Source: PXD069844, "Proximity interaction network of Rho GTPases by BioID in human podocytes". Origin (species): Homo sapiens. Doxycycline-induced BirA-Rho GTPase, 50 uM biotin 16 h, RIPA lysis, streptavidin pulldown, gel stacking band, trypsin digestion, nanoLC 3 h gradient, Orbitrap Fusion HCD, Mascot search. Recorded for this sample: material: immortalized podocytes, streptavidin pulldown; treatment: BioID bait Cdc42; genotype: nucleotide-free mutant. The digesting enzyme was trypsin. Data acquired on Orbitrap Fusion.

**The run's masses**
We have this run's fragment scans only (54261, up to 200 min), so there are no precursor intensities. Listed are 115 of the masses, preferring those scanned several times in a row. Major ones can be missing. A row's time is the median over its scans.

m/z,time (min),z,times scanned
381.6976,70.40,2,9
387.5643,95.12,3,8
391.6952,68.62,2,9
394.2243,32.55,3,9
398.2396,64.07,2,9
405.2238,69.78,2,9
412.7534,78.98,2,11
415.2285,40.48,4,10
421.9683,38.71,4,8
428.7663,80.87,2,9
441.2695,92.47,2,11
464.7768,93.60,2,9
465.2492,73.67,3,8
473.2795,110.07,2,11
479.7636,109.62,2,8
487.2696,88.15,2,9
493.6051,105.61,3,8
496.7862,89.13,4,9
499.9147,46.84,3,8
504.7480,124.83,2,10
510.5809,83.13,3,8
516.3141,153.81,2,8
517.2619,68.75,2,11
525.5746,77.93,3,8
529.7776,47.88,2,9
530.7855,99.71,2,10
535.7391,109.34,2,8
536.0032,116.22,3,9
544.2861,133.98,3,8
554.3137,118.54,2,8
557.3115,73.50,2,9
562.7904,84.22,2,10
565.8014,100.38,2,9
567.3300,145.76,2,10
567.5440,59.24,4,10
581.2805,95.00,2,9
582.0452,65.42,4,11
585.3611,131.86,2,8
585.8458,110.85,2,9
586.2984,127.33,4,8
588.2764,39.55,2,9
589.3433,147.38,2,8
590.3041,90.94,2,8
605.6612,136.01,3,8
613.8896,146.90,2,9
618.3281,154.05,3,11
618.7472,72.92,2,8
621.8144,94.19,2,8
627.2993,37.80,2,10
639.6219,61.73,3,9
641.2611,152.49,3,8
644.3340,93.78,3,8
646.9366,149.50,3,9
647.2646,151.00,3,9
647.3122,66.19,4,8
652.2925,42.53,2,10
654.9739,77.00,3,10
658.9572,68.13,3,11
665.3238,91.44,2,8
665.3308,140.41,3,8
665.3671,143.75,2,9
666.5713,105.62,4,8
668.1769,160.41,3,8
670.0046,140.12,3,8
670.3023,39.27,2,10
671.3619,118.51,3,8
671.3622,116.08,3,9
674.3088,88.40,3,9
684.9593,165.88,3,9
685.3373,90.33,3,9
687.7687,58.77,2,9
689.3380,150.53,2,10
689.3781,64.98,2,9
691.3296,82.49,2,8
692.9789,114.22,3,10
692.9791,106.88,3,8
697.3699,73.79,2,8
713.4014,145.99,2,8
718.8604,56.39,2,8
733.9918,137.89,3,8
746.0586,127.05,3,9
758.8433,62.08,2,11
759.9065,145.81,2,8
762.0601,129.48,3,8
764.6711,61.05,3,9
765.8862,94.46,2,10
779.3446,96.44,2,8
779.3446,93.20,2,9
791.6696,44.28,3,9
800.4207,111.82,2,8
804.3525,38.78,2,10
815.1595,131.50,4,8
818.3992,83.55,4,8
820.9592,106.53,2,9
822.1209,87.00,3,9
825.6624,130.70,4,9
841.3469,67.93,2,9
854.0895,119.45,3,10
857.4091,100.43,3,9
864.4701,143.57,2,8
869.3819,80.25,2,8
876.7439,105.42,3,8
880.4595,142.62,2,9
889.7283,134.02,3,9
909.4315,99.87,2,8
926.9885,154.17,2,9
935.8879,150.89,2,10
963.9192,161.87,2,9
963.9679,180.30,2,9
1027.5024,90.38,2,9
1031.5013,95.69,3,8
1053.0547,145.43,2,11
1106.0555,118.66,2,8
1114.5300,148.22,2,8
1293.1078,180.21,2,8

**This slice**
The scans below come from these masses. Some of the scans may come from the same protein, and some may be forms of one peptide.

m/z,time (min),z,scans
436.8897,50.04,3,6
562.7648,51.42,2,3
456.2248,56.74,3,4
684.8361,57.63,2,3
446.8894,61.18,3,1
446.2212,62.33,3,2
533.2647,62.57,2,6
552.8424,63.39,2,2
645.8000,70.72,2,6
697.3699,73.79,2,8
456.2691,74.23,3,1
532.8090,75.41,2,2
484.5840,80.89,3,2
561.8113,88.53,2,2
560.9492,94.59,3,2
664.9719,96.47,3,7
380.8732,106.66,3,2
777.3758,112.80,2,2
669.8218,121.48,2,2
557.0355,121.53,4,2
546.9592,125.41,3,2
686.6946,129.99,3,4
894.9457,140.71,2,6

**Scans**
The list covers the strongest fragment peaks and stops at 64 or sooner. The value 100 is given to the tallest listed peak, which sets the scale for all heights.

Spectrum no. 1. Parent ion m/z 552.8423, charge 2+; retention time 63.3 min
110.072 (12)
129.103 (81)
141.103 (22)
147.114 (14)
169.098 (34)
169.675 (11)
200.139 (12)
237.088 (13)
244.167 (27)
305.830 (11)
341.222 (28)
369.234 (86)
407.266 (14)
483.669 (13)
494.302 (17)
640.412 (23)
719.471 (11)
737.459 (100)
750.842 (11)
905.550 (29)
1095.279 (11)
Labelled peaks: {"y1-H2O": 129.103, "internal AP-CO": 141.103, "y1": 147.114, "internal AP": 169.098, "b2": 200.139, "y2": 244.167, "y7++": 369.234, "internal PPVL": 407.266, "internal PPVLS": 494.302, "y6": 640.412, "y7": 737.459, "y9": 905.550}
Match: KAPAPPVLSPK
Posterior probability: 99%
Also possible: none found
From: EH domain-binding protein 1 (EHBP1, Q8NDI1)

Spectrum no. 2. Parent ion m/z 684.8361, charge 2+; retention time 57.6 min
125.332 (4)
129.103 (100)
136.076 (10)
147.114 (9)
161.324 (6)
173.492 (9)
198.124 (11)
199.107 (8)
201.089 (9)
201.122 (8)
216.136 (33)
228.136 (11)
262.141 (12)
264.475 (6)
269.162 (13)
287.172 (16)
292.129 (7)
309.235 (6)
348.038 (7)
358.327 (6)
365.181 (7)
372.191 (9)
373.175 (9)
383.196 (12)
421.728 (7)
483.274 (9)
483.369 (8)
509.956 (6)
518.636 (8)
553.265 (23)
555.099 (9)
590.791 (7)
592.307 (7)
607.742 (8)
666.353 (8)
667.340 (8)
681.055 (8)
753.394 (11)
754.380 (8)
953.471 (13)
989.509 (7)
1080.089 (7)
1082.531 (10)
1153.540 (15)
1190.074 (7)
Labelled peaks: {"y1-H2O": 129.103, "imm Y": 136.076, "y1": 147.114, "b2-H2O": 198.124, "b2-NH3": 199.107, "b2": 216.136, "y2": 262.141, "b3-H2O": 269.162, "b3": 287.172, "y3-H2O": 372.191, "y3-NH3": 373.175, "y4": 553.265, "y5": 666.353, "y6": 753.394, "y8": 953.471, "y10": 1153.540}
Match: SKAEAESLYQS[+27.9949]K
Posterior probability: 90%
Also possible: none found
From: Keratin, type II cytoskeletal 1 (KRT1, P04264) (or a close relative), a common contaminant

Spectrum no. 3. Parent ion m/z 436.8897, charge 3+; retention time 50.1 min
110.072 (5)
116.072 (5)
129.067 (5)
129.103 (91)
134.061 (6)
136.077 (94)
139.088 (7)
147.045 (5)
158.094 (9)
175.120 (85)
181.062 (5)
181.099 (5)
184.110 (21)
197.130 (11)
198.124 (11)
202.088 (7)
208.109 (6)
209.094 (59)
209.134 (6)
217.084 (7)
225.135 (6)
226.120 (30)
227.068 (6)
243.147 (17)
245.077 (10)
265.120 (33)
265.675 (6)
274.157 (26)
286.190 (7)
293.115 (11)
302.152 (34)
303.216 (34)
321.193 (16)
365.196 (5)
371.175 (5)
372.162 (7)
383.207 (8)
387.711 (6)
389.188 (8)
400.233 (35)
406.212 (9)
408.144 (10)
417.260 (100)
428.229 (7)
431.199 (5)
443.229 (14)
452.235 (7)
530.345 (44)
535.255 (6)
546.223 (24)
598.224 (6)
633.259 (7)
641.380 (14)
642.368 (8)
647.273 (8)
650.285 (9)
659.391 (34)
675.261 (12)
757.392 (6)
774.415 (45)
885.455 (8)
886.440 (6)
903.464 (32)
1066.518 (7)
Labelled peaks: {"imm Y": 136.077, "y1-NH3": 158.094, "y1": 175.120, "y3++": 209.134, "internal ED-CO": 217.084, "b2-H2O": 225.135, "b2-NH3": 226.120, "internal ED-H2O": 227.068, "b2": 243.147, "internal ED": 245.077, "internal YE-CO": 265.120, "y4++": 265.675, "y2-NH3": 286.190, "internal YE": 293.115, "y2": 303.216, "y5-H2O++": 321.193, "y6++": 387.711, "b3-NH3": 389.188, "y3-NH3": 400.233, "b3": 406.212, "internal YED": 408.144, "y3": 417.260, "y7-H2O++": 443.229, "y7++": 452.235, "y4": 530.345, "b4": 535.255, "b5-NH3": 633.259, "y5-H2O": 641.380, "y5-NH3": 642.368, "b5": 650.285, "y5": 659.391, "y6-NH3": 757.392, "y6": 774.415, "y7-H2O": 885.455, "y7-NH3": 886.440, "y7": 903.464, "y8": 1066.518}
Match: NKYEDEINKR
Posterior probability: 98%
Also possible: none found
From: Keratin, type II cytoskeletal 1 (KRT1, P04264) (or a close relative), a common contaminant

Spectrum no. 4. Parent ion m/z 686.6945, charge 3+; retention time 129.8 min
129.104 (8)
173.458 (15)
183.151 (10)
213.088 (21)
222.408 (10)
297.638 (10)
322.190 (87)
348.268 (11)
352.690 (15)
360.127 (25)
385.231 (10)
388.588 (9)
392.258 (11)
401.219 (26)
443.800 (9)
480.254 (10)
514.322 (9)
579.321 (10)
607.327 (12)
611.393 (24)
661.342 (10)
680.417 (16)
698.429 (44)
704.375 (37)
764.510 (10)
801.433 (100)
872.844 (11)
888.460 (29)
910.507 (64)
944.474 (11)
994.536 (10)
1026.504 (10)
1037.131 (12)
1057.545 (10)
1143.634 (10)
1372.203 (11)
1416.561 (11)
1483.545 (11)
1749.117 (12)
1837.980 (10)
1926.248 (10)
Labelled peaks: {"internal PD": 213.088, "y2": 322.190, "y6++": 352.690, "internal PDM[+15.9949]": 360.127, "y7++": 401.219, "y5": 607.327, "b5": 611.393, "b6-H2O": 680.417, "b6": 698.429, "y6": 704.375, "y7": 801.433, "y8": 888.460, "b8": 910.507, "b9": 1057.545}
Match: LRDILSPDM[+15.9949]ISPPLGDFR
Posterior probability: 99%
Also possible: none found
From: Cdc42 effector protein 3 (CDC42EP3, Q9UKI2)

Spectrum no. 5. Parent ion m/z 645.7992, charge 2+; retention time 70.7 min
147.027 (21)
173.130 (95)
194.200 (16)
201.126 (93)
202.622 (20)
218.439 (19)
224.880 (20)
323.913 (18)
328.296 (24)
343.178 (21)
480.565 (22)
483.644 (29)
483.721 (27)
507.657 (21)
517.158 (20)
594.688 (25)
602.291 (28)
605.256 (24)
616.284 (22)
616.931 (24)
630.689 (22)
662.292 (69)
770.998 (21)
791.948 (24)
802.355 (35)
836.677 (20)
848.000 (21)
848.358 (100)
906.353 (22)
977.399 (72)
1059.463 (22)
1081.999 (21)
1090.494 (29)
Labelled peaks: {"a2": 173.130, "b2": 201.126, "y13++": 602.291, "y8": 662.292, "y10": 848.358, "y11": 977.399, "b12": 1059.463, "y12": 1090.494}
Match: SLLEGEGS[+27.9949]SGGGGR
Posterior probability: 40%
Also possible: SLLEGEGSS[+27.9949]GGGGR (40%)
From: Keratin, type I cytoskeletal 10 (KRT10, P13645) (or a close relative), a common contaminant

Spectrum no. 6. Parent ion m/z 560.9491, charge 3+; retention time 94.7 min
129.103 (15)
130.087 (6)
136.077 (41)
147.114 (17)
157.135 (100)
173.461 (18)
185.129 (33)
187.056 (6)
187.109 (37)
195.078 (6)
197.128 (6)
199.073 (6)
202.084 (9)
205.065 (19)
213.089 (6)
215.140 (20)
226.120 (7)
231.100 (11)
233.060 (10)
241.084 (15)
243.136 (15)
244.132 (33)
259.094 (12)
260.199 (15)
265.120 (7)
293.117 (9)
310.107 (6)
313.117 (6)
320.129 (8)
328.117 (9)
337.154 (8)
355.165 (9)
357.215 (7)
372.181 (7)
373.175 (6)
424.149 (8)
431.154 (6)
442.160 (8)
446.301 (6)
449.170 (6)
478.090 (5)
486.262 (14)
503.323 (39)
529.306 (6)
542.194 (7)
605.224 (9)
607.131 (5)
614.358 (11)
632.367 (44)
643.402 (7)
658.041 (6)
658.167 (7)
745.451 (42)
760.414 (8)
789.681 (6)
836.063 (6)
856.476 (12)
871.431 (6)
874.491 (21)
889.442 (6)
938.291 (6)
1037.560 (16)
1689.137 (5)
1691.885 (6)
Labelled peaks: {"y1-H2O": 129.103, "y1-NH3": 130.087, "imm Y": 136.077, "y1": 147.114, "a2": 157.135, "b2": 185.129, "internal SN": 202.084, "y3-NH3++": 215.140, "internal EE-CO": 231.100, "internal EE-H2O": 241.084, "internal LE": 243.136, "internal GK[+58.0055]": 244.132, "internal EE": 259.094, "y2": 260.199, "internal YE-CO": 265.120, "internal YE": 293.117, "internal EGK[+58.0055]-H2O": 355.165, "internal GK[+58.0055]I": 357.215, "internal LEE": 372.181, "internal EGK[+58.0055]": 373.175, "y3": 446.301, "internal LEGK[+58.0055]": 486.262, "y4": 503.323, "y5-H2O": 614.358, "y5": 632.367, "y6": 745.451, "y7": 874.491, "y8": 1037.560}
Match: ALEESNYELEGK[+58.0055]IK
Posterior probability: 75%
Also possible: none found
From: Keratin, type I cytoskeletal 10 (KRT10, P13645) (or a close relative), a common contaminant, if the peptide is right

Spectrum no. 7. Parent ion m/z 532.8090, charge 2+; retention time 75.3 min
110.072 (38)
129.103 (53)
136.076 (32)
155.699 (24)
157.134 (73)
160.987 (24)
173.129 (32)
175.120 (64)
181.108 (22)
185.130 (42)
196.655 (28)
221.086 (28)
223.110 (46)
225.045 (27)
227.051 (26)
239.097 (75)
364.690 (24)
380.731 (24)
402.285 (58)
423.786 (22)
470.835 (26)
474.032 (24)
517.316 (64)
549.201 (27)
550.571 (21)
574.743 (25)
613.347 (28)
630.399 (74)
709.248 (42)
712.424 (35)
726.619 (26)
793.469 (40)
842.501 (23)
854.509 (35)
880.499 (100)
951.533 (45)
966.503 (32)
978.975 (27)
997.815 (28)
Labelled peaks: {"imm Y": 136.076, "a2": 157.134, "y1": 175.120, "b2": 185.130, "y3": 402.285, "y4": 517.316, "y5": 630.399, "y6": 793.469, "y7": 880.499, "y8": 951.533}
Match: LASYLDKVR
Posterior probability: 99%
Also possible: none found
From: Keratin, type I cytoskeletal 10 (KRT10, P13645) (or a close relative), a common contaminant

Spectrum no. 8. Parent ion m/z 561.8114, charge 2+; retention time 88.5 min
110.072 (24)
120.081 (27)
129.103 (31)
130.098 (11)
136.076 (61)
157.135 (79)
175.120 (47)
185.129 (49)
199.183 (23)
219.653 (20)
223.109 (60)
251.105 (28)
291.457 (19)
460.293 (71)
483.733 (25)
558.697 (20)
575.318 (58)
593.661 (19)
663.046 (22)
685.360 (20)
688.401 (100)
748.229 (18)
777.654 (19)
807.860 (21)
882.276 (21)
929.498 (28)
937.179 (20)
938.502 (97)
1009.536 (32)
Against scan 7, the neutral mass is about 58.00 Da heavier. Shared peaks include scan 7's b2 and y1. Shifted by that mass: scan 7's y3 to 460.293, y4 to 575.318, y5 to 688.401, y7 to 938.502, y8 to 1009.536.
Labelled peaks: {"imm Y": 136.076, "a2": 157.135, "y1": 175.120, "b2": 185.129, "internal SY-CO": 223.109, "internal SY": 251.105, "y3": 460.293, "y4": 575.318, "y5": 688.401, "y7": 938.502, "y8": 1009.536}
Match: LASYLDK[+58.0055]VR
Posterior probability: 75%
Also possible: none found
From: Keratin, type I cytoskeletal 10 (KRT10, P13645) (or a close relative), a common contaminant, if the peptide is right

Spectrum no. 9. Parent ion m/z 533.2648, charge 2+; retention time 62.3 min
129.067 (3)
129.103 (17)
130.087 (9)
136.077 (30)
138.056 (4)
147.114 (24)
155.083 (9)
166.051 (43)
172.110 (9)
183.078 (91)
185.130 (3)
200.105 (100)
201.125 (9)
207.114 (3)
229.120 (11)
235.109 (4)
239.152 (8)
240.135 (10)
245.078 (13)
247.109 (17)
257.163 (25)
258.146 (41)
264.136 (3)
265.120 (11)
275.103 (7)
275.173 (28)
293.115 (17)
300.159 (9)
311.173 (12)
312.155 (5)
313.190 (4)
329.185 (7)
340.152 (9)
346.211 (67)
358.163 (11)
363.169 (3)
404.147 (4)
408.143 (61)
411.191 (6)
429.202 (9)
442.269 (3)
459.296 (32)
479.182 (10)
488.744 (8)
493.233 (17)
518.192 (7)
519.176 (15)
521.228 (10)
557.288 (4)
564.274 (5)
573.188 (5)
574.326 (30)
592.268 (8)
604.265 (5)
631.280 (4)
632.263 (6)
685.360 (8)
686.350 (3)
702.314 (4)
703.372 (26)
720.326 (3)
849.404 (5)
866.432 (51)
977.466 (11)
Labelled peaks: {"y1-H2O": 129.103, "y1-NH3": 130.087, "imm Y": 136.077, "y1": 147.114, "a2": 172.110, "b2-NH3": 183.078, "internal IA": 185.130, "b2": 200.105, "internal DI-CO": 201.125, "internal DI": 229.120, "internal ED": 245.078, "y2-H2O": 257.163, "y2-NH3": 258.146, "internal YE-CO": 265.120, "internal YE-H2O": 275.103, "y2": 275.173, "internal YE": 293.115, "internal DIA": 300.159, "internal IAQ": 313.190, "y3-NH3": 329.185, "internal EDI-H2O": 340.152, "y3": 346.211, "internal EDI": 358.163, "b3": 363.169, "internal YED": 408.143, "internal EDIA": 429.202, "y4-NH3": 442.269, "y4": 459.296, "y8-H2O++": 488.744, "internal YEDI": 521.228, "y5": 574.326, "y6-H2O": 685.360, "b6-H2O": 702.314, "y6": 703.372, "b6": 720.326, "y7-NH3": 849.404, "y7": 866.432, "y8-NH3": 977.466}
Match: AQYEDIAQK
Posterior probability: 99%
Also possible: none found
From: Keratin, type II cytoskeletal 1 (KRT1, P04264) (or a close relative), a common contaminant

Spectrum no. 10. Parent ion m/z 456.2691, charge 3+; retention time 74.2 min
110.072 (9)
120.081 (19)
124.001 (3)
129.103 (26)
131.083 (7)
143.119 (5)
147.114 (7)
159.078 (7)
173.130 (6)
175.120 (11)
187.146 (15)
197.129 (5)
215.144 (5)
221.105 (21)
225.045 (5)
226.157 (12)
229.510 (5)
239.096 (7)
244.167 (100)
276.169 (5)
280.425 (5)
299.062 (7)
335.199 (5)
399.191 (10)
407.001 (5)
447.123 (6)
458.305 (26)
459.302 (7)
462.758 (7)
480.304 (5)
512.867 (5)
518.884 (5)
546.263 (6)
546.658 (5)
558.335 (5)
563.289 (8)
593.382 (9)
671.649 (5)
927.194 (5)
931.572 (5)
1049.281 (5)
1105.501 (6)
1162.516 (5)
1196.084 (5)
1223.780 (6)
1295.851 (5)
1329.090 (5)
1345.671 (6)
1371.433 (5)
Labelled peaks: none
Match: no reliable match

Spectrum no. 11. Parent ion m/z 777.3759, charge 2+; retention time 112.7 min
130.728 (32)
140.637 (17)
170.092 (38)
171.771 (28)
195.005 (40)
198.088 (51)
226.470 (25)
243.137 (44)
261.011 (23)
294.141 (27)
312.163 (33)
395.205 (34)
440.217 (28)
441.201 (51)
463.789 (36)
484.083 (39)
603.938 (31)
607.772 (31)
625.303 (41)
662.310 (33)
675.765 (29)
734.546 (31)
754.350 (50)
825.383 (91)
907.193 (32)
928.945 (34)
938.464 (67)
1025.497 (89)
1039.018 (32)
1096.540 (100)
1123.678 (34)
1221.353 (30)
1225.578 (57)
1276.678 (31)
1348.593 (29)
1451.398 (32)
Labelled peaks: {"b2-H2O": 198.088, "internal LE": 243.137, "b3-NH3": 312.163, "y3": 395.205, "b4-H2O": 440.217, "b4-NH3": 441.201, "y5": 625.303, "y6": 754.350, "y7": 825.383, "y8": 938.464, "y9": 1025.497, "y10": 1096.540, "y11": 1225.578}
Match: QSLEASLAETEGRY
Posterior probability: 99%
Also possible: none found
From: Keratin, type I cytoskeletal 10 (KRT10, P13645) (or a close relative), a common contaminant

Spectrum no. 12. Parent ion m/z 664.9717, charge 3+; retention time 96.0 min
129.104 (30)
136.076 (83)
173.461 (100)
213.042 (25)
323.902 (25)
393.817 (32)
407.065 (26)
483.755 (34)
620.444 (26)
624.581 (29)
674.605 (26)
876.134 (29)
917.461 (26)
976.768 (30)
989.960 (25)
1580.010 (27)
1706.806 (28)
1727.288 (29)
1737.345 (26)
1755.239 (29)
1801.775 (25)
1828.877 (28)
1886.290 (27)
Labelled peaks: none
Match: no peptide assigned

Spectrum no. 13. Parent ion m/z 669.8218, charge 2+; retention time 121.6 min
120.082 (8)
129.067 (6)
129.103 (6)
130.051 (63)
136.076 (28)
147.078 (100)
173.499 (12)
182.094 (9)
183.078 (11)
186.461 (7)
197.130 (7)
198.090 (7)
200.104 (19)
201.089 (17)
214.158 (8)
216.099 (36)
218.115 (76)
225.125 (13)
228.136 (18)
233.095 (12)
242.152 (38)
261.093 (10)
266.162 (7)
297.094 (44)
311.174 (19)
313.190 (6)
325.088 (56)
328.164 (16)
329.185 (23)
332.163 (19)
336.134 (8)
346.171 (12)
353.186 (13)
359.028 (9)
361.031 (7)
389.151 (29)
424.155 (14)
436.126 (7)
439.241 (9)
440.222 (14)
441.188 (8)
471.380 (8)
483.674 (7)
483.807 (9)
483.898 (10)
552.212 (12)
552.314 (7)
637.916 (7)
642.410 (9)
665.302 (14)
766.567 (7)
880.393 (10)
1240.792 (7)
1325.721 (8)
Labelled peaks: {"y1-H2O": 129.067, "y1-NH3": 130.051, "imm Y": 136.076, "y1": 147.078, "internal SQ-H2O": 198.090, "y2-H2O": 200.104, "y2-NH3": 201.089, "internal QL-CO": 214.158, "internal SQ": 216.099, "y2": 218.115, "internal VQ": 228.136, "internal C[+58.0055]V-CO": 233.095, "internal QL": 242.152, "internal C[+58.0055]V": 261.093, "a2": 297.094, "internal QLS-H2O": 311.174, "internal IQA": 313.190, "b2": 325.088, "y3-H2O": 328.164, "internal QLS": 329.185, "y3": 346.171, "internal C[+58.0055]VQ": 389.151, "b3": 424.155, "b4": 552.212, "b5": 665.302, "b7": 880.393}
Match: YC[+58.0055]VQLSQIQAQ
Posterior probability: 99%
Also possible: none found
From: Keratin, type I cytoskeletal 10 (KRT10, P13645) (or a close relative), a common contaminant

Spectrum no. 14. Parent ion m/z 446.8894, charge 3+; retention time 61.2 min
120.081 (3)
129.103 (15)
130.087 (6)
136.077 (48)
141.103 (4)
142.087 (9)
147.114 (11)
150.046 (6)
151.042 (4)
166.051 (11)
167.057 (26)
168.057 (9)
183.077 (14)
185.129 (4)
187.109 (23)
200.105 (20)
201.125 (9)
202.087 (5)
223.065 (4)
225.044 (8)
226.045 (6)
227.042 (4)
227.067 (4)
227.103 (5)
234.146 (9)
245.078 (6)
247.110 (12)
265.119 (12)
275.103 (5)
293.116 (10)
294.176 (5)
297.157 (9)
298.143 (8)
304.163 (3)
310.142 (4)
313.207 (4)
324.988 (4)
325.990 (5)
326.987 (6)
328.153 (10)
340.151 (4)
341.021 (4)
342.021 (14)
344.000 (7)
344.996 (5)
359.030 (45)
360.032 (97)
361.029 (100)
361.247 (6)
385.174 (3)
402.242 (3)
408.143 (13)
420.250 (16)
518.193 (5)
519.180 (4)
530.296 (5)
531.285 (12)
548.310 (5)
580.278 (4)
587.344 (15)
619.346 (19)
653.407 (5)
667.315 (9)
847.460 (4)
Relative to scan 9, this peptide measures about 273.13 Da heavier. The peaks in common include scan 9's b2 and y1. Shifted by that mass: scan 9's y2 to 548.310 (y4 here), y3 to 619.346 (y5 here), y5 to 847.460 (y7 here).
Labelled peaks: {"y1-H2O": 129.103, "y1-NH3": 130.087, "imm Y": 136.077, "y1": 147.114, "b2-NH3": 183.077, "b2": 200.105, "y2": 234.146, "y3-H2O": 402.242, "internal YED": 408.143, "y3": 420.250, "y4-H2O": 530.296, "y4-NH3": 531.285, "y4": 548.310, "y5": 619.346, "y7": 847.460}
Match: AQYEDIAQK[+58.0055]SK
Posterior probability: 75%
Also possible: none found
From: Keratin, type II cytoskeletal 1 (KRT1, P04264) (or a close relative), a common contaminant, if the peptide is right

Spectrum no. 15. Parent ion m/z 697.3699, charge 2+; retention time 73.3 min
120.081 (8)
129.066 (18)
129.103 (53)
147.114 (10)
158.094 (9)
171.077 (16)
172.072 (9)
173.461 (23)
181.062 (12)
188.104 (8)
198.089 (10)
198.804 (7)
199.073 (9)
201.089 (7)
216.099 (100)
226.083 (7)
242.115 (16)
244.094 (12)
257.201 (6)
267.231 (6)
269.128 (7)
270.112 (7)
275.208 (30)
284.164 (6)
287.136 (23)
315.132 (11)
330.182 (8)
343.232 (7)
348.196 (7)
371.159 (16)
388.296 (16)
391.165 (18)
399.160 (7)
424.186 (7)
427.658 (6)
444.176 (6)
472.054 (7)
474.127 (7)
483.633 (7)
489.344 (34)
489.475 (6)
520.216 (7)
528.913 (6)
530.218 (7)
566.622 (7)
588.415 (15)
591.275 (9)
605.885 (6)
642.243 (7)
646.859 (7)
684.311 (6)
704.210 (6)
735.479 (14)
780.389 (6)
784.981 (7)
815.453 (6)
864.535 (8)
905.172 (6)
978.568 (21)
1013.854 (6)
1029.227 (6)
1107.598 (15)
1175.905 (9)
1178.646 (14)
Labelled peaks: {"imm F": 120.081, "y1-H2O": 129.103, "y1": 147.114, "a2": 188.104, "b2-H2O": 198.089, "b2-NH3": 199.073, "internal AE": 201.089, "b2": 216.099, "internal EN-H2O": 226.083, "internal EN": 244.094, "y2-H2O": 257.201, "b3-H2O": 269.128, "b3-NH3": 270.112, "y2": 275.208, "b3": 287.136, "internal NAE": 315.132, "internal FVT-H2O": 330.182, "internal FVT": 348.196, "y3": 388.296, "internal NEF": 391.165, "b4-NH3": 399.160, "internal AENE": 444.176, "y4": 489.344, "b5": 530.218, "y5": 588.415, "b6-NH3": 642.243, "y11++": 646.859, "y6": 735.479, "y7": 864.535, "y8": 978.568, "y9": 1107.598, "y10": 1178.646}
Match: TNAENEFVTIKK
Posterior probability: 99%
Also possible: none found
From: Keratin, type II cytoskeletal 1 (KRT1, P04264) (or a close relative), a common contaminant

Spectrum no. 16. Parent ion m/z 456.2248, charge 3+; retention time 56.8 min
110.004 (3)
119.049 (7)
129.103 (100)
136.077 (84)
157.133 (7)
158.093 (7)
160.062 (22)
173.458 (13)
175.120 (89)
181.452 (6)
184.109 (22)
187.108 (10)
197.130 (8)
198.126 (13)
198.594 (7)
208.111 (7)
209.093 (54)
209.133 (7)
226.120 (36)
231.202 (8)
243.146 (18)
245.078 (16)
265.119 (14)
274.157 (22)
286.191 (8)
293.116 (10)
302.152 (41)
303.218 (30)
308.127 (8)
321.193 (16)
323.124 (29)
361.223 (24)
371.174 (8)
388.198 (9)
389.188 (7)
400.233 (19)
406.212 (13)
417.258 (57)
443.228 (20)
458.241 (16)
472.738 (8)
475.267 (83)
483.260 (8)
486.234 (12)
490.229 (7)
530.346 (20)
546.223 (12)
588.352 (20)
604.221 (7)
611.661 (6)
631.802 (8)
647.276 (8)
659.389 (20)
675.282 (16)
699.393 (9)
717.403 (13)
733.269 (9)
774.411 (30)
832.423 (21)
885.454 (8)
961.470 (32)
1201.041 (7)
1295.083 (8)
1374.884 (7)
Labelled peaks: none
Match: none found

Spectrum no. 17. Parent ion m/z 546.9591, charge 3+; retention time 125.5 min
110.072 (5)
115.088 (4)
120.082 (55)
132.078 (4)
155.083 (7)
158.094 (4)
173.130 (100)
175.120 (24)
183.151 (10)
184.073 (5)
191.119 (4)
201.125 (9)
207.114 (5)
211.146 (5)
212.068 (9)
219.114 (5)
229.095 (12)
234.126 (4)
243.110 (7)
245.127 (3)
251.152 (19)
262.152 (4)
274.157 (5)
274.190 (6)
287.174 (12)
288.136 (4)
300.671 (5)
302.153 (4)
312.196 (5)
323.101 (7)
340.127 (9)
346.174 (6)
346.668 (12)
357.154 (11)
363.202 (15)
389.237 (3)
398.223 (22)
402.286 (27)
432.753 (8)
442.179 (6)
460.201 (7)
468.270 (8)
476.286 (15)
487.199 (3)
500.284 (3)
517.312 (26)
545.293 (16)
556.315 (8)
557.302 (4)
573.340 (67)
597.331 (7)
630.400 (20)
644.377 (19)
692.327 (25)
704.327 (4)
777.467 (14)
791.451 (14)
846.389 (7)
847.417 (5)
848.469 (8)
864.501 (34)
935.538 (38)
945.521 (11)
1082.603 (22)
Labelled peaks: {"imm F": 120.082, "y1-NH3": 158.094, "a2": 173.130, "y1": 175.120, "internal FA-CO": 191.119, "b2": 201.125, "internal FA": 219.114, "internal NN": 229.095, "internal NQ": 243.110, "y2": 274.190, "a3": 287.174, "internal NNQ": 357.154, "y6++": 389.237, "y3": 402.286, "y7++": 432.753, "y8++": 468.270, "y4-NH3": 500.284, "y4": 517.312, "y5": 630.400, "y6": 777.467, "y7": 864.501, "y8": 935.538, "y9": 1082.603}
Match: SLNNQFASFIDKVR
Posterior probability: 99%
Also possible: none found
From: Keratin, type II cytoskeletal 1 (KRT1, P04264) (or a close relative), a common contaminant

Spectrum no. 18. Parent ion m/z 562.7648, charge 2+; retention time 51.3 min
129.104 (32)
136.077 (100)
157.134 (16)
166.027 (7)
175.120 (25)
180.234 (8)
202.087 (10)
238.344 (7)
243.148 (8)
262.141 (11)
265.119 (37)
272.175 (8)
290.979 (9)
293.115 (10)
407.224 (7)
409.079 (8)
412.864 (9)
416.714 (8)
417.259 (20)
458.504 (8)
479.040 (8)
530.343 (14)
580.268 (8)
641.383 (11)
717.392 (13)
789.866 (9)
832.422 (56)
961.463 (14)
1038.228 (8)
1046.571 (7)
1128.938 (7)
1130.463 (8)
Labelled peaks: none
Match: unassigned

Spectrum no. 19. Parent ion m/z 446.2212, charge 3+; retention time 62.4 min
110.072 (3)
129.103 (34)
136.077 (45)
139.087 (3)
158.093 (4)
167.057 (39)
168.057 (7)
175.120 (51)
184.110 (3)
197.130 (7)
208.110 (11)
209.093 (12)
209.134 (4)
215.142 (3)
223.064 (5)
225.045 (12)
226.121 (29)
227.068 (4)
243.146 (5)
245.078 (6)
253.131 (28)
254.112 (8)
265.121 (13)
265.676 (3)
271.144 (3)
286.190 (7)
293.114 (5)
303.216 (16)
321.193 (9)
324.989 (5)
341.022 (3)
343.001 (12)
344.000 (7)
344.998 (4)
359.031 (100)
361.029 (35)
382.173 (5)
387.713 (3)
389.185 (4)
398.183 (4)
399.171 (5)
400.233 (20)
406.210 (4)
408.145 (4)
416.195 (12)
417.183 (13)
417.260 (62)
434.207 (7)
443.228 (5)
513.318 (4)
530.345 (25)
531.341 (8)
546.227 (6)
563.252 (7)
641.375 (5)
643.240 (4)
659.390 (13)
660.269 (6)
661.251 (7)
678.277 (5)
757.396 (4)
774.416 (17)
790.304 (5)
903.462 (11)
Compared with scan 3, the neutral mass is about 27.99 Da heavier. Recurring here: scan 3's y3, y3++, y4, y4++, y5, y6, y6++ and y7. Moved by the same mass: scan 3's b2 to 271.144, b3 to 434.207, b4 to 563.252, b5 to 678.277.
Labelled peaks: {"imm Y": 136.077, "y1-NH3": 158.093, "y1": 175.120, "b3-NH3++": 209.093, "y3++": 209.134, "internal ED-H2O": 227.068, "a2": 243.146, "internal ED": 245.078, "b2-H2O": 253.131, "internal YE-CO": 265.121, "y4++": 265.676, "b2": 271.144, "y2-NH3": 286.190, "internal YE": 293.114, "y2": 303.216, "y5-H2O++": 321.193, "y6++": 387.713, "y3-NH3": 400.233, "a3": 406.210, "internal YED": 408.145, "b3-H2O": 416.195, "b3-NH3": 417.183, "y3": 417.260, "b3": 434.207, "y7-H2O++": 443.228, "y4-NH3": 513.318, "y4": 530.345, "b4-NH3": 546.227, "b4": 563.252, "y5-H2O": 641.375, "y5": 659.390, "b5-H2O": 660.269, "b5-NH3": 661.251, "b5": 678.277, "y6-NH3": 757.396, "y6": 774.416, "y7": 903.462}
Match: [+27.9949]-NKYEDEINKR
Posterior probability: 90%
Also possible: none found
From: Keratin, type II cytoskeletal 1 (KRT1, P04264) (or a close relative), a common contaminant

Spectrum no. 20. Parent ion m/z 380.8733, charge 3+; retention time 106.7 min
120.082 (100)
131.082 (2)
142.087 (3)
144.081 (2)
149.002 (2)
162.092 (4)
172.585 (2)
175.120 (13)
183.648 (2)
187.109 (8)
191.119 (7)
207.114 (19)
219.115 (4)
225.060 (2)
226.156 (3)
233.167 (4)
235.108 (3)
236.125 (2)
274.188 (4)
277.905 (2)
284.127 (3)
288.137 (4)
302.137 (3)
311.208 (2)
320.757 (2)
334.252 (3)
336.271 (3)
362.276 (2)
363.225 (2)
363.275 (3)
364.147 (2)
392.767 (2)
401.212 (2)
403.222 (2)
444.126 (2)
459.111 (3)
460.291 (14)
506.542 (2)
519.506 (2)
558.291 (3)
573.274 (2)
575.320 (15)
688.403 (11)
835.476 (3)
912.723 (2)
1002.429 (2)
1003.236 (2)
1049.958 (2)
Labelled peaks: {"imm F": 120.082, "y1": 175.120, "a2": 191.119, "internal SF-CO": 207.114, "b2": 219.115, "internal SF": 235.108, "y2": 274.188, "b3-H2O": 288.137, "internal DK[+58.0055]": 302.137, "y3": 460.291, "y4-NH3": 558.291, "y4": 575.320, "y5": 688.403, "y6": 835.476}
Match: FASFIDK[+58.0055]VR
Posterior probability: 75%
Also possible: none found
From: Keratin, type II cytoskeletal 1 (KRT1, P04264) (or a close relative), a common contaminant, if the peptide is right

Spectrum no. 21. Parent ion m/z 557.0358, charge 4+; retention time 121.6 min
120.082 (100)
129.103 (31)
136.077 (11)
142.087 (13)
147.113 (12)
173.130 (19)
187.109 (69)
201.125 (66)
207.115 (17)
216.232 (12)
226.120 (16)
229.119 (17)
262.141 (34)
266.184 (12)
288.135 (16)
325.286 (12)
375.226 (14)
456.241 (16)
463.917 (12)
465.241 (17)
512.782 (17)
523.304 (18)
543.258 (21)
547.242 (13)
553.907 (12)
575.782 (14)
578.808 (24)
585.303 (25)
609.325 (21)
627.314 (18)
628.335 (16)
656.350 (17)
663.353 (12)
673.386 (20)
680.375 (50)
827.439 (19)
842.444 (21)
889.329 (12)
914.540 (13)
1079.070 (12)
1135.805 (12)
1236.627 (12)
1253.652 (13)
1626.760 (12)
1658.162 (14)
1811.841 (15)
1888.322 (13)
Labelled peaks: {"imm F": 120.082, "y1-H2O": 129.103, "y1": 147.113, "y2": 262.141, "y3": 375.226, "b7-H2O++": 456.241, "b7++": 465.241, "b8-H2O++": 512.782, "b4": 543.258, "b9++": 578.808, "y5": 609.325, "b10-NH3++": 627.314, "b5": 656.350, "y6": 680.375, "y7": 827.439, "b6": 842.444}
Match: EREQIK[+58.0055]SLNNQFASFIDK
Posterior probability: 75%
Also possible: none found
From: Keratin, type II cytoskeletal 1 (KRT1, P04264) (or a close relative), a common contaminant, if the peptide is right

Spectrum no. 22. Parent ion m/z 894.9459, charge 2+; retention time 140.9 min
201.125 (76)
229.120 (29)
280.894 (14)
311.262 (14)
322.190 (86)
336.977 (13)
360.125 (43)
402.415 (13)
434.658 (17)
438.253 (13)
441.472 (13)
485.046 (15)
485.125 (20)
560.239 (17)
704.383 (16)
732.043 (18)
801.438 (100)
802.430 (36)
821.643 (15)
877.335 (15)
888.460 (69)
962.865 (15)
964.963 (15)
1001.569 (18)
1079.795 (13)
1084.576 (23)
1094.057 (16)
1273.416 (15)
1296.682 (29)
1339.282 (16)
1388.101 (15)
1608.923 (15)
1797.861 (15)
Against scan 4, this peptide measures about 269.18 Da lighter. Shared peaks include that scan's y2, y6, y7 and y8.
Labelled peaks: {"a2": 201.125, "b2": 229.120, "y2": 322.190, "internal PDM[+15.9949]": 360.125, "y6": 704.383, "y7": 801.438, "y8": 888.460, "y9": 1001.569}
Match: DILSPDM[+15.9949]ISPPLGDFR
Posterior probability: 90%
Also possible: none found
From: Cdc42 effector protein 3 (CDC42EP3, Q9UKI2)

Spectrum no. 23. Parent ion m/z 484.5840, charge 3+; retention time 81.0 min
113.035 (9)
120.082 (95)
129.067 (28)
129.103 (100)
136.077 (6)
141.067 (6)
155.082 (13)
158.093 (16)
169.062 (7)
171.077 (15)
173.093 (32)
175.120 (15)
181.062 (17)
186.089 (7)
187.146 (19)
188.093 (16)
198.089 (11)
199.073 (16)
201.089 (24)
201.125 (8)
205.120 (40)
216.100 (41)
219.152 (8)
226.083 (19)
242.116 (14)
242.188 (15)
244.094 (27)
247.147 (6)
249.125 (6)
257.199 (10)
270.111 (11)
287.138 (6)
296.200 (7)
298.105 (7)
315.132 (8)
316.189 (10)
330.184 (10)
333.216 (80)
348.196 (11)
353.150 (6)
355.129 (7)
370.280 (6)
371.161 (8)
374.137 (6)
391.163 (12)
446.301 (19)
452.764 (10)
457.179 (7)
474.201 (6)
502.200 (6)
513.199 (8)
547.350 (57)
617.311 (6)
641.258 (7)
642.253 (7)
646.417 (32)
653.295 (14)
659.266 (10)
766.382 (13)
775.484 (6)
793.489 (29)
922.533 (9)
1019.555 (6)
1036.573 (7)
Compared with scan 15, this peptide measures about 58.00 Da heavier. Shared peaks include scan 15's b2 and b3. Shifted by that mass: scan 15's y1 to 205.120, y2 to 333.216, y3 to 446.301, y4 to 547.350, y5 to 646.417.
Labelled peaks: {"imm F": 120.082, "internal NA-CO": 158.093, "internal AE-CO": 173.093, "internal NA": 186.089, "y1-NH3": 188.093, "b2-H2O": 198.089, "b2-NH3": 199.073, "internal AE": 201.089, "internal VT": 201.125, "y1": 205.120, "b2": 216.100, "internal FV-CO": 219.152, "internal EN-H2O": 226.083, "internal IK": 242.188, "internal EN": 244.094, "internal FV": 247.147, "b3-NH3": 270.111, "b3": 287.138, "internal NAE": 315.132, "y2-NH3": 316.189, "internal FVT-H2O": 330.184, "y2": 333.216, "internal FVT": 348.196, "internal NEF": 391.163, "y3": 446.301, "y7-H2O++": 452.764, "b5-NH3": 513.199, "y4": 547.350, "b6-H2O": 641.258, "y5": 646.417, "b6": 659.266, "y6-H2O": 775.484, "y6": 793.489, "y7": 922.533, "y8-NH3": 1019.555, "y8": 1036.573}
Match: TNAENEFVTIKK[+58.0055]
Posterior probability: 70%
Also possible: none found
From: Keratin, type II cytoskeletal 1 (KRT1, P04264) (or a close relative), a common contaminant, if the peptide is right

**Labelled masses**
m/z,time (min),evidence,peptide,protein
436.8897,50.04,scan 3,NKYEDEINKR,"KRT1 (or a close relative), a contaminant"
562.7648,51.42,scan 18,unknown,-
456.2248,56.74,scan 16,unknown,-
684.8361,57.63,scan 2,SKAEAESLYQS[+27.9949]K,"KRT1 (or a close relative), a contaminant"
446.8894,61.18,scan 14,AQYEDIAQK[+58.0055]SK (uncertain),"KRT1 (or a close relative), a contaminant, if the peptide is right"
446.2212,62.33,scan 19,[+27.9949]-NKYEDEINKR,"KRT1 (or a close relative), a contaminant"
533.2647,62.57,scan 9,AQYEDIAQK,"KRT1 (or a close relative), a contaminant"
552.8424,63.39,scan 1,KAPAPPVLSPK,EHBP1
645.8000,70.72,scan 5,SLLEGEGS[+27.9949]SGGGGR (site uncertain),"KRT10 (or a close relative), a contaminant"
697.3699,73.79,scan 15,TNAENEFVTIKK,"KRT1 (or a close relative), a contaminant"
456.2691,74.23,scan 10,unknown,-
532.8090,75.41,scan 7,LASYLDKVR,"KRT10 (or a close relative), a contaminant"
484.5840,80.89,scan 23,TNAENEFVTIKK[+58.0055] (uncertain),"KRT1 (or a close relative), a contaminant, if the peptide is right"
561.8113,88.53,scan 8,LASYLDK[+58.0055]VR (uncertain),"KRT10 (or a close relative), a contaminant, if the peptide is right"
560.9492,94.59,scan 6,ALEESNYELEGK[+58.0055]IK (uncertain),"KRT10 (or a close relative), a contaminant, if the peptide is right"
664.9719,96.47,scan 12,unknown,-
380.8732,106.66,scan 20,FASFIDK[+58.0055]VR (uncertain),"KRT1 (or a close relative), a contaminant, if the peptide is right"
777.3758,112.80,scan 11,QSLEASLAETEGRY,"KRT10 (or a close relative), a contaminant"
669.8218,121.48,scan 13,YC[+58.0055]VQLSQIQAQ,"KRT10 (or a close relative), a contaminant"
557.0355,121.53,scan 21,EREQIK[+58.0055]SLNNQFASFIDK (uncertain),"KRT1 (or a close relative), a contaminant, if the peptide is right"
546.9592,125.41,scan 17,SLNNQFASFIDKVR,"KRT1 (or a close relative), a contaminant"
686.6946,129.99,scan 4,LRDILSPDM[+15.9949]ISPPLGDFR,CDC42EP3
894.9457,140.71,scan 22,DILSPDM[+15.9949]ISPPLGDFR,CDC42EP3

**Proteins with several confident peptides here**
- Scans 2, 3, 9, 15, 17 and 19: 5 peptides of Keratin, type II cytoskeletal 1 (KRT1, P04264), a common contaminant. These scans cover residues 186-199, 268-289 and 356-376 of its 644 residues. 1 of the peptides could also come from a close relative. Scans 14, 20, 21 and 23 may belong here too.
- Scans 4 and 22: 2 peptides of Cdc42 effector protein 3 (CDC42EP3, Q9UKI2). These scans cover residues 22-39 of its 254 residues.
- Scans 5, 7, 11 and 13: 4 peptides of Keratin, type I cytoskeletal 10 (KRT10, P13645), a common contaminant. These scans cover residues 157-165, 387-410 and 451-464 of its 584 residues. 1 of the peptides could also come from a close relative. Scans 6 and 8 may belong here too.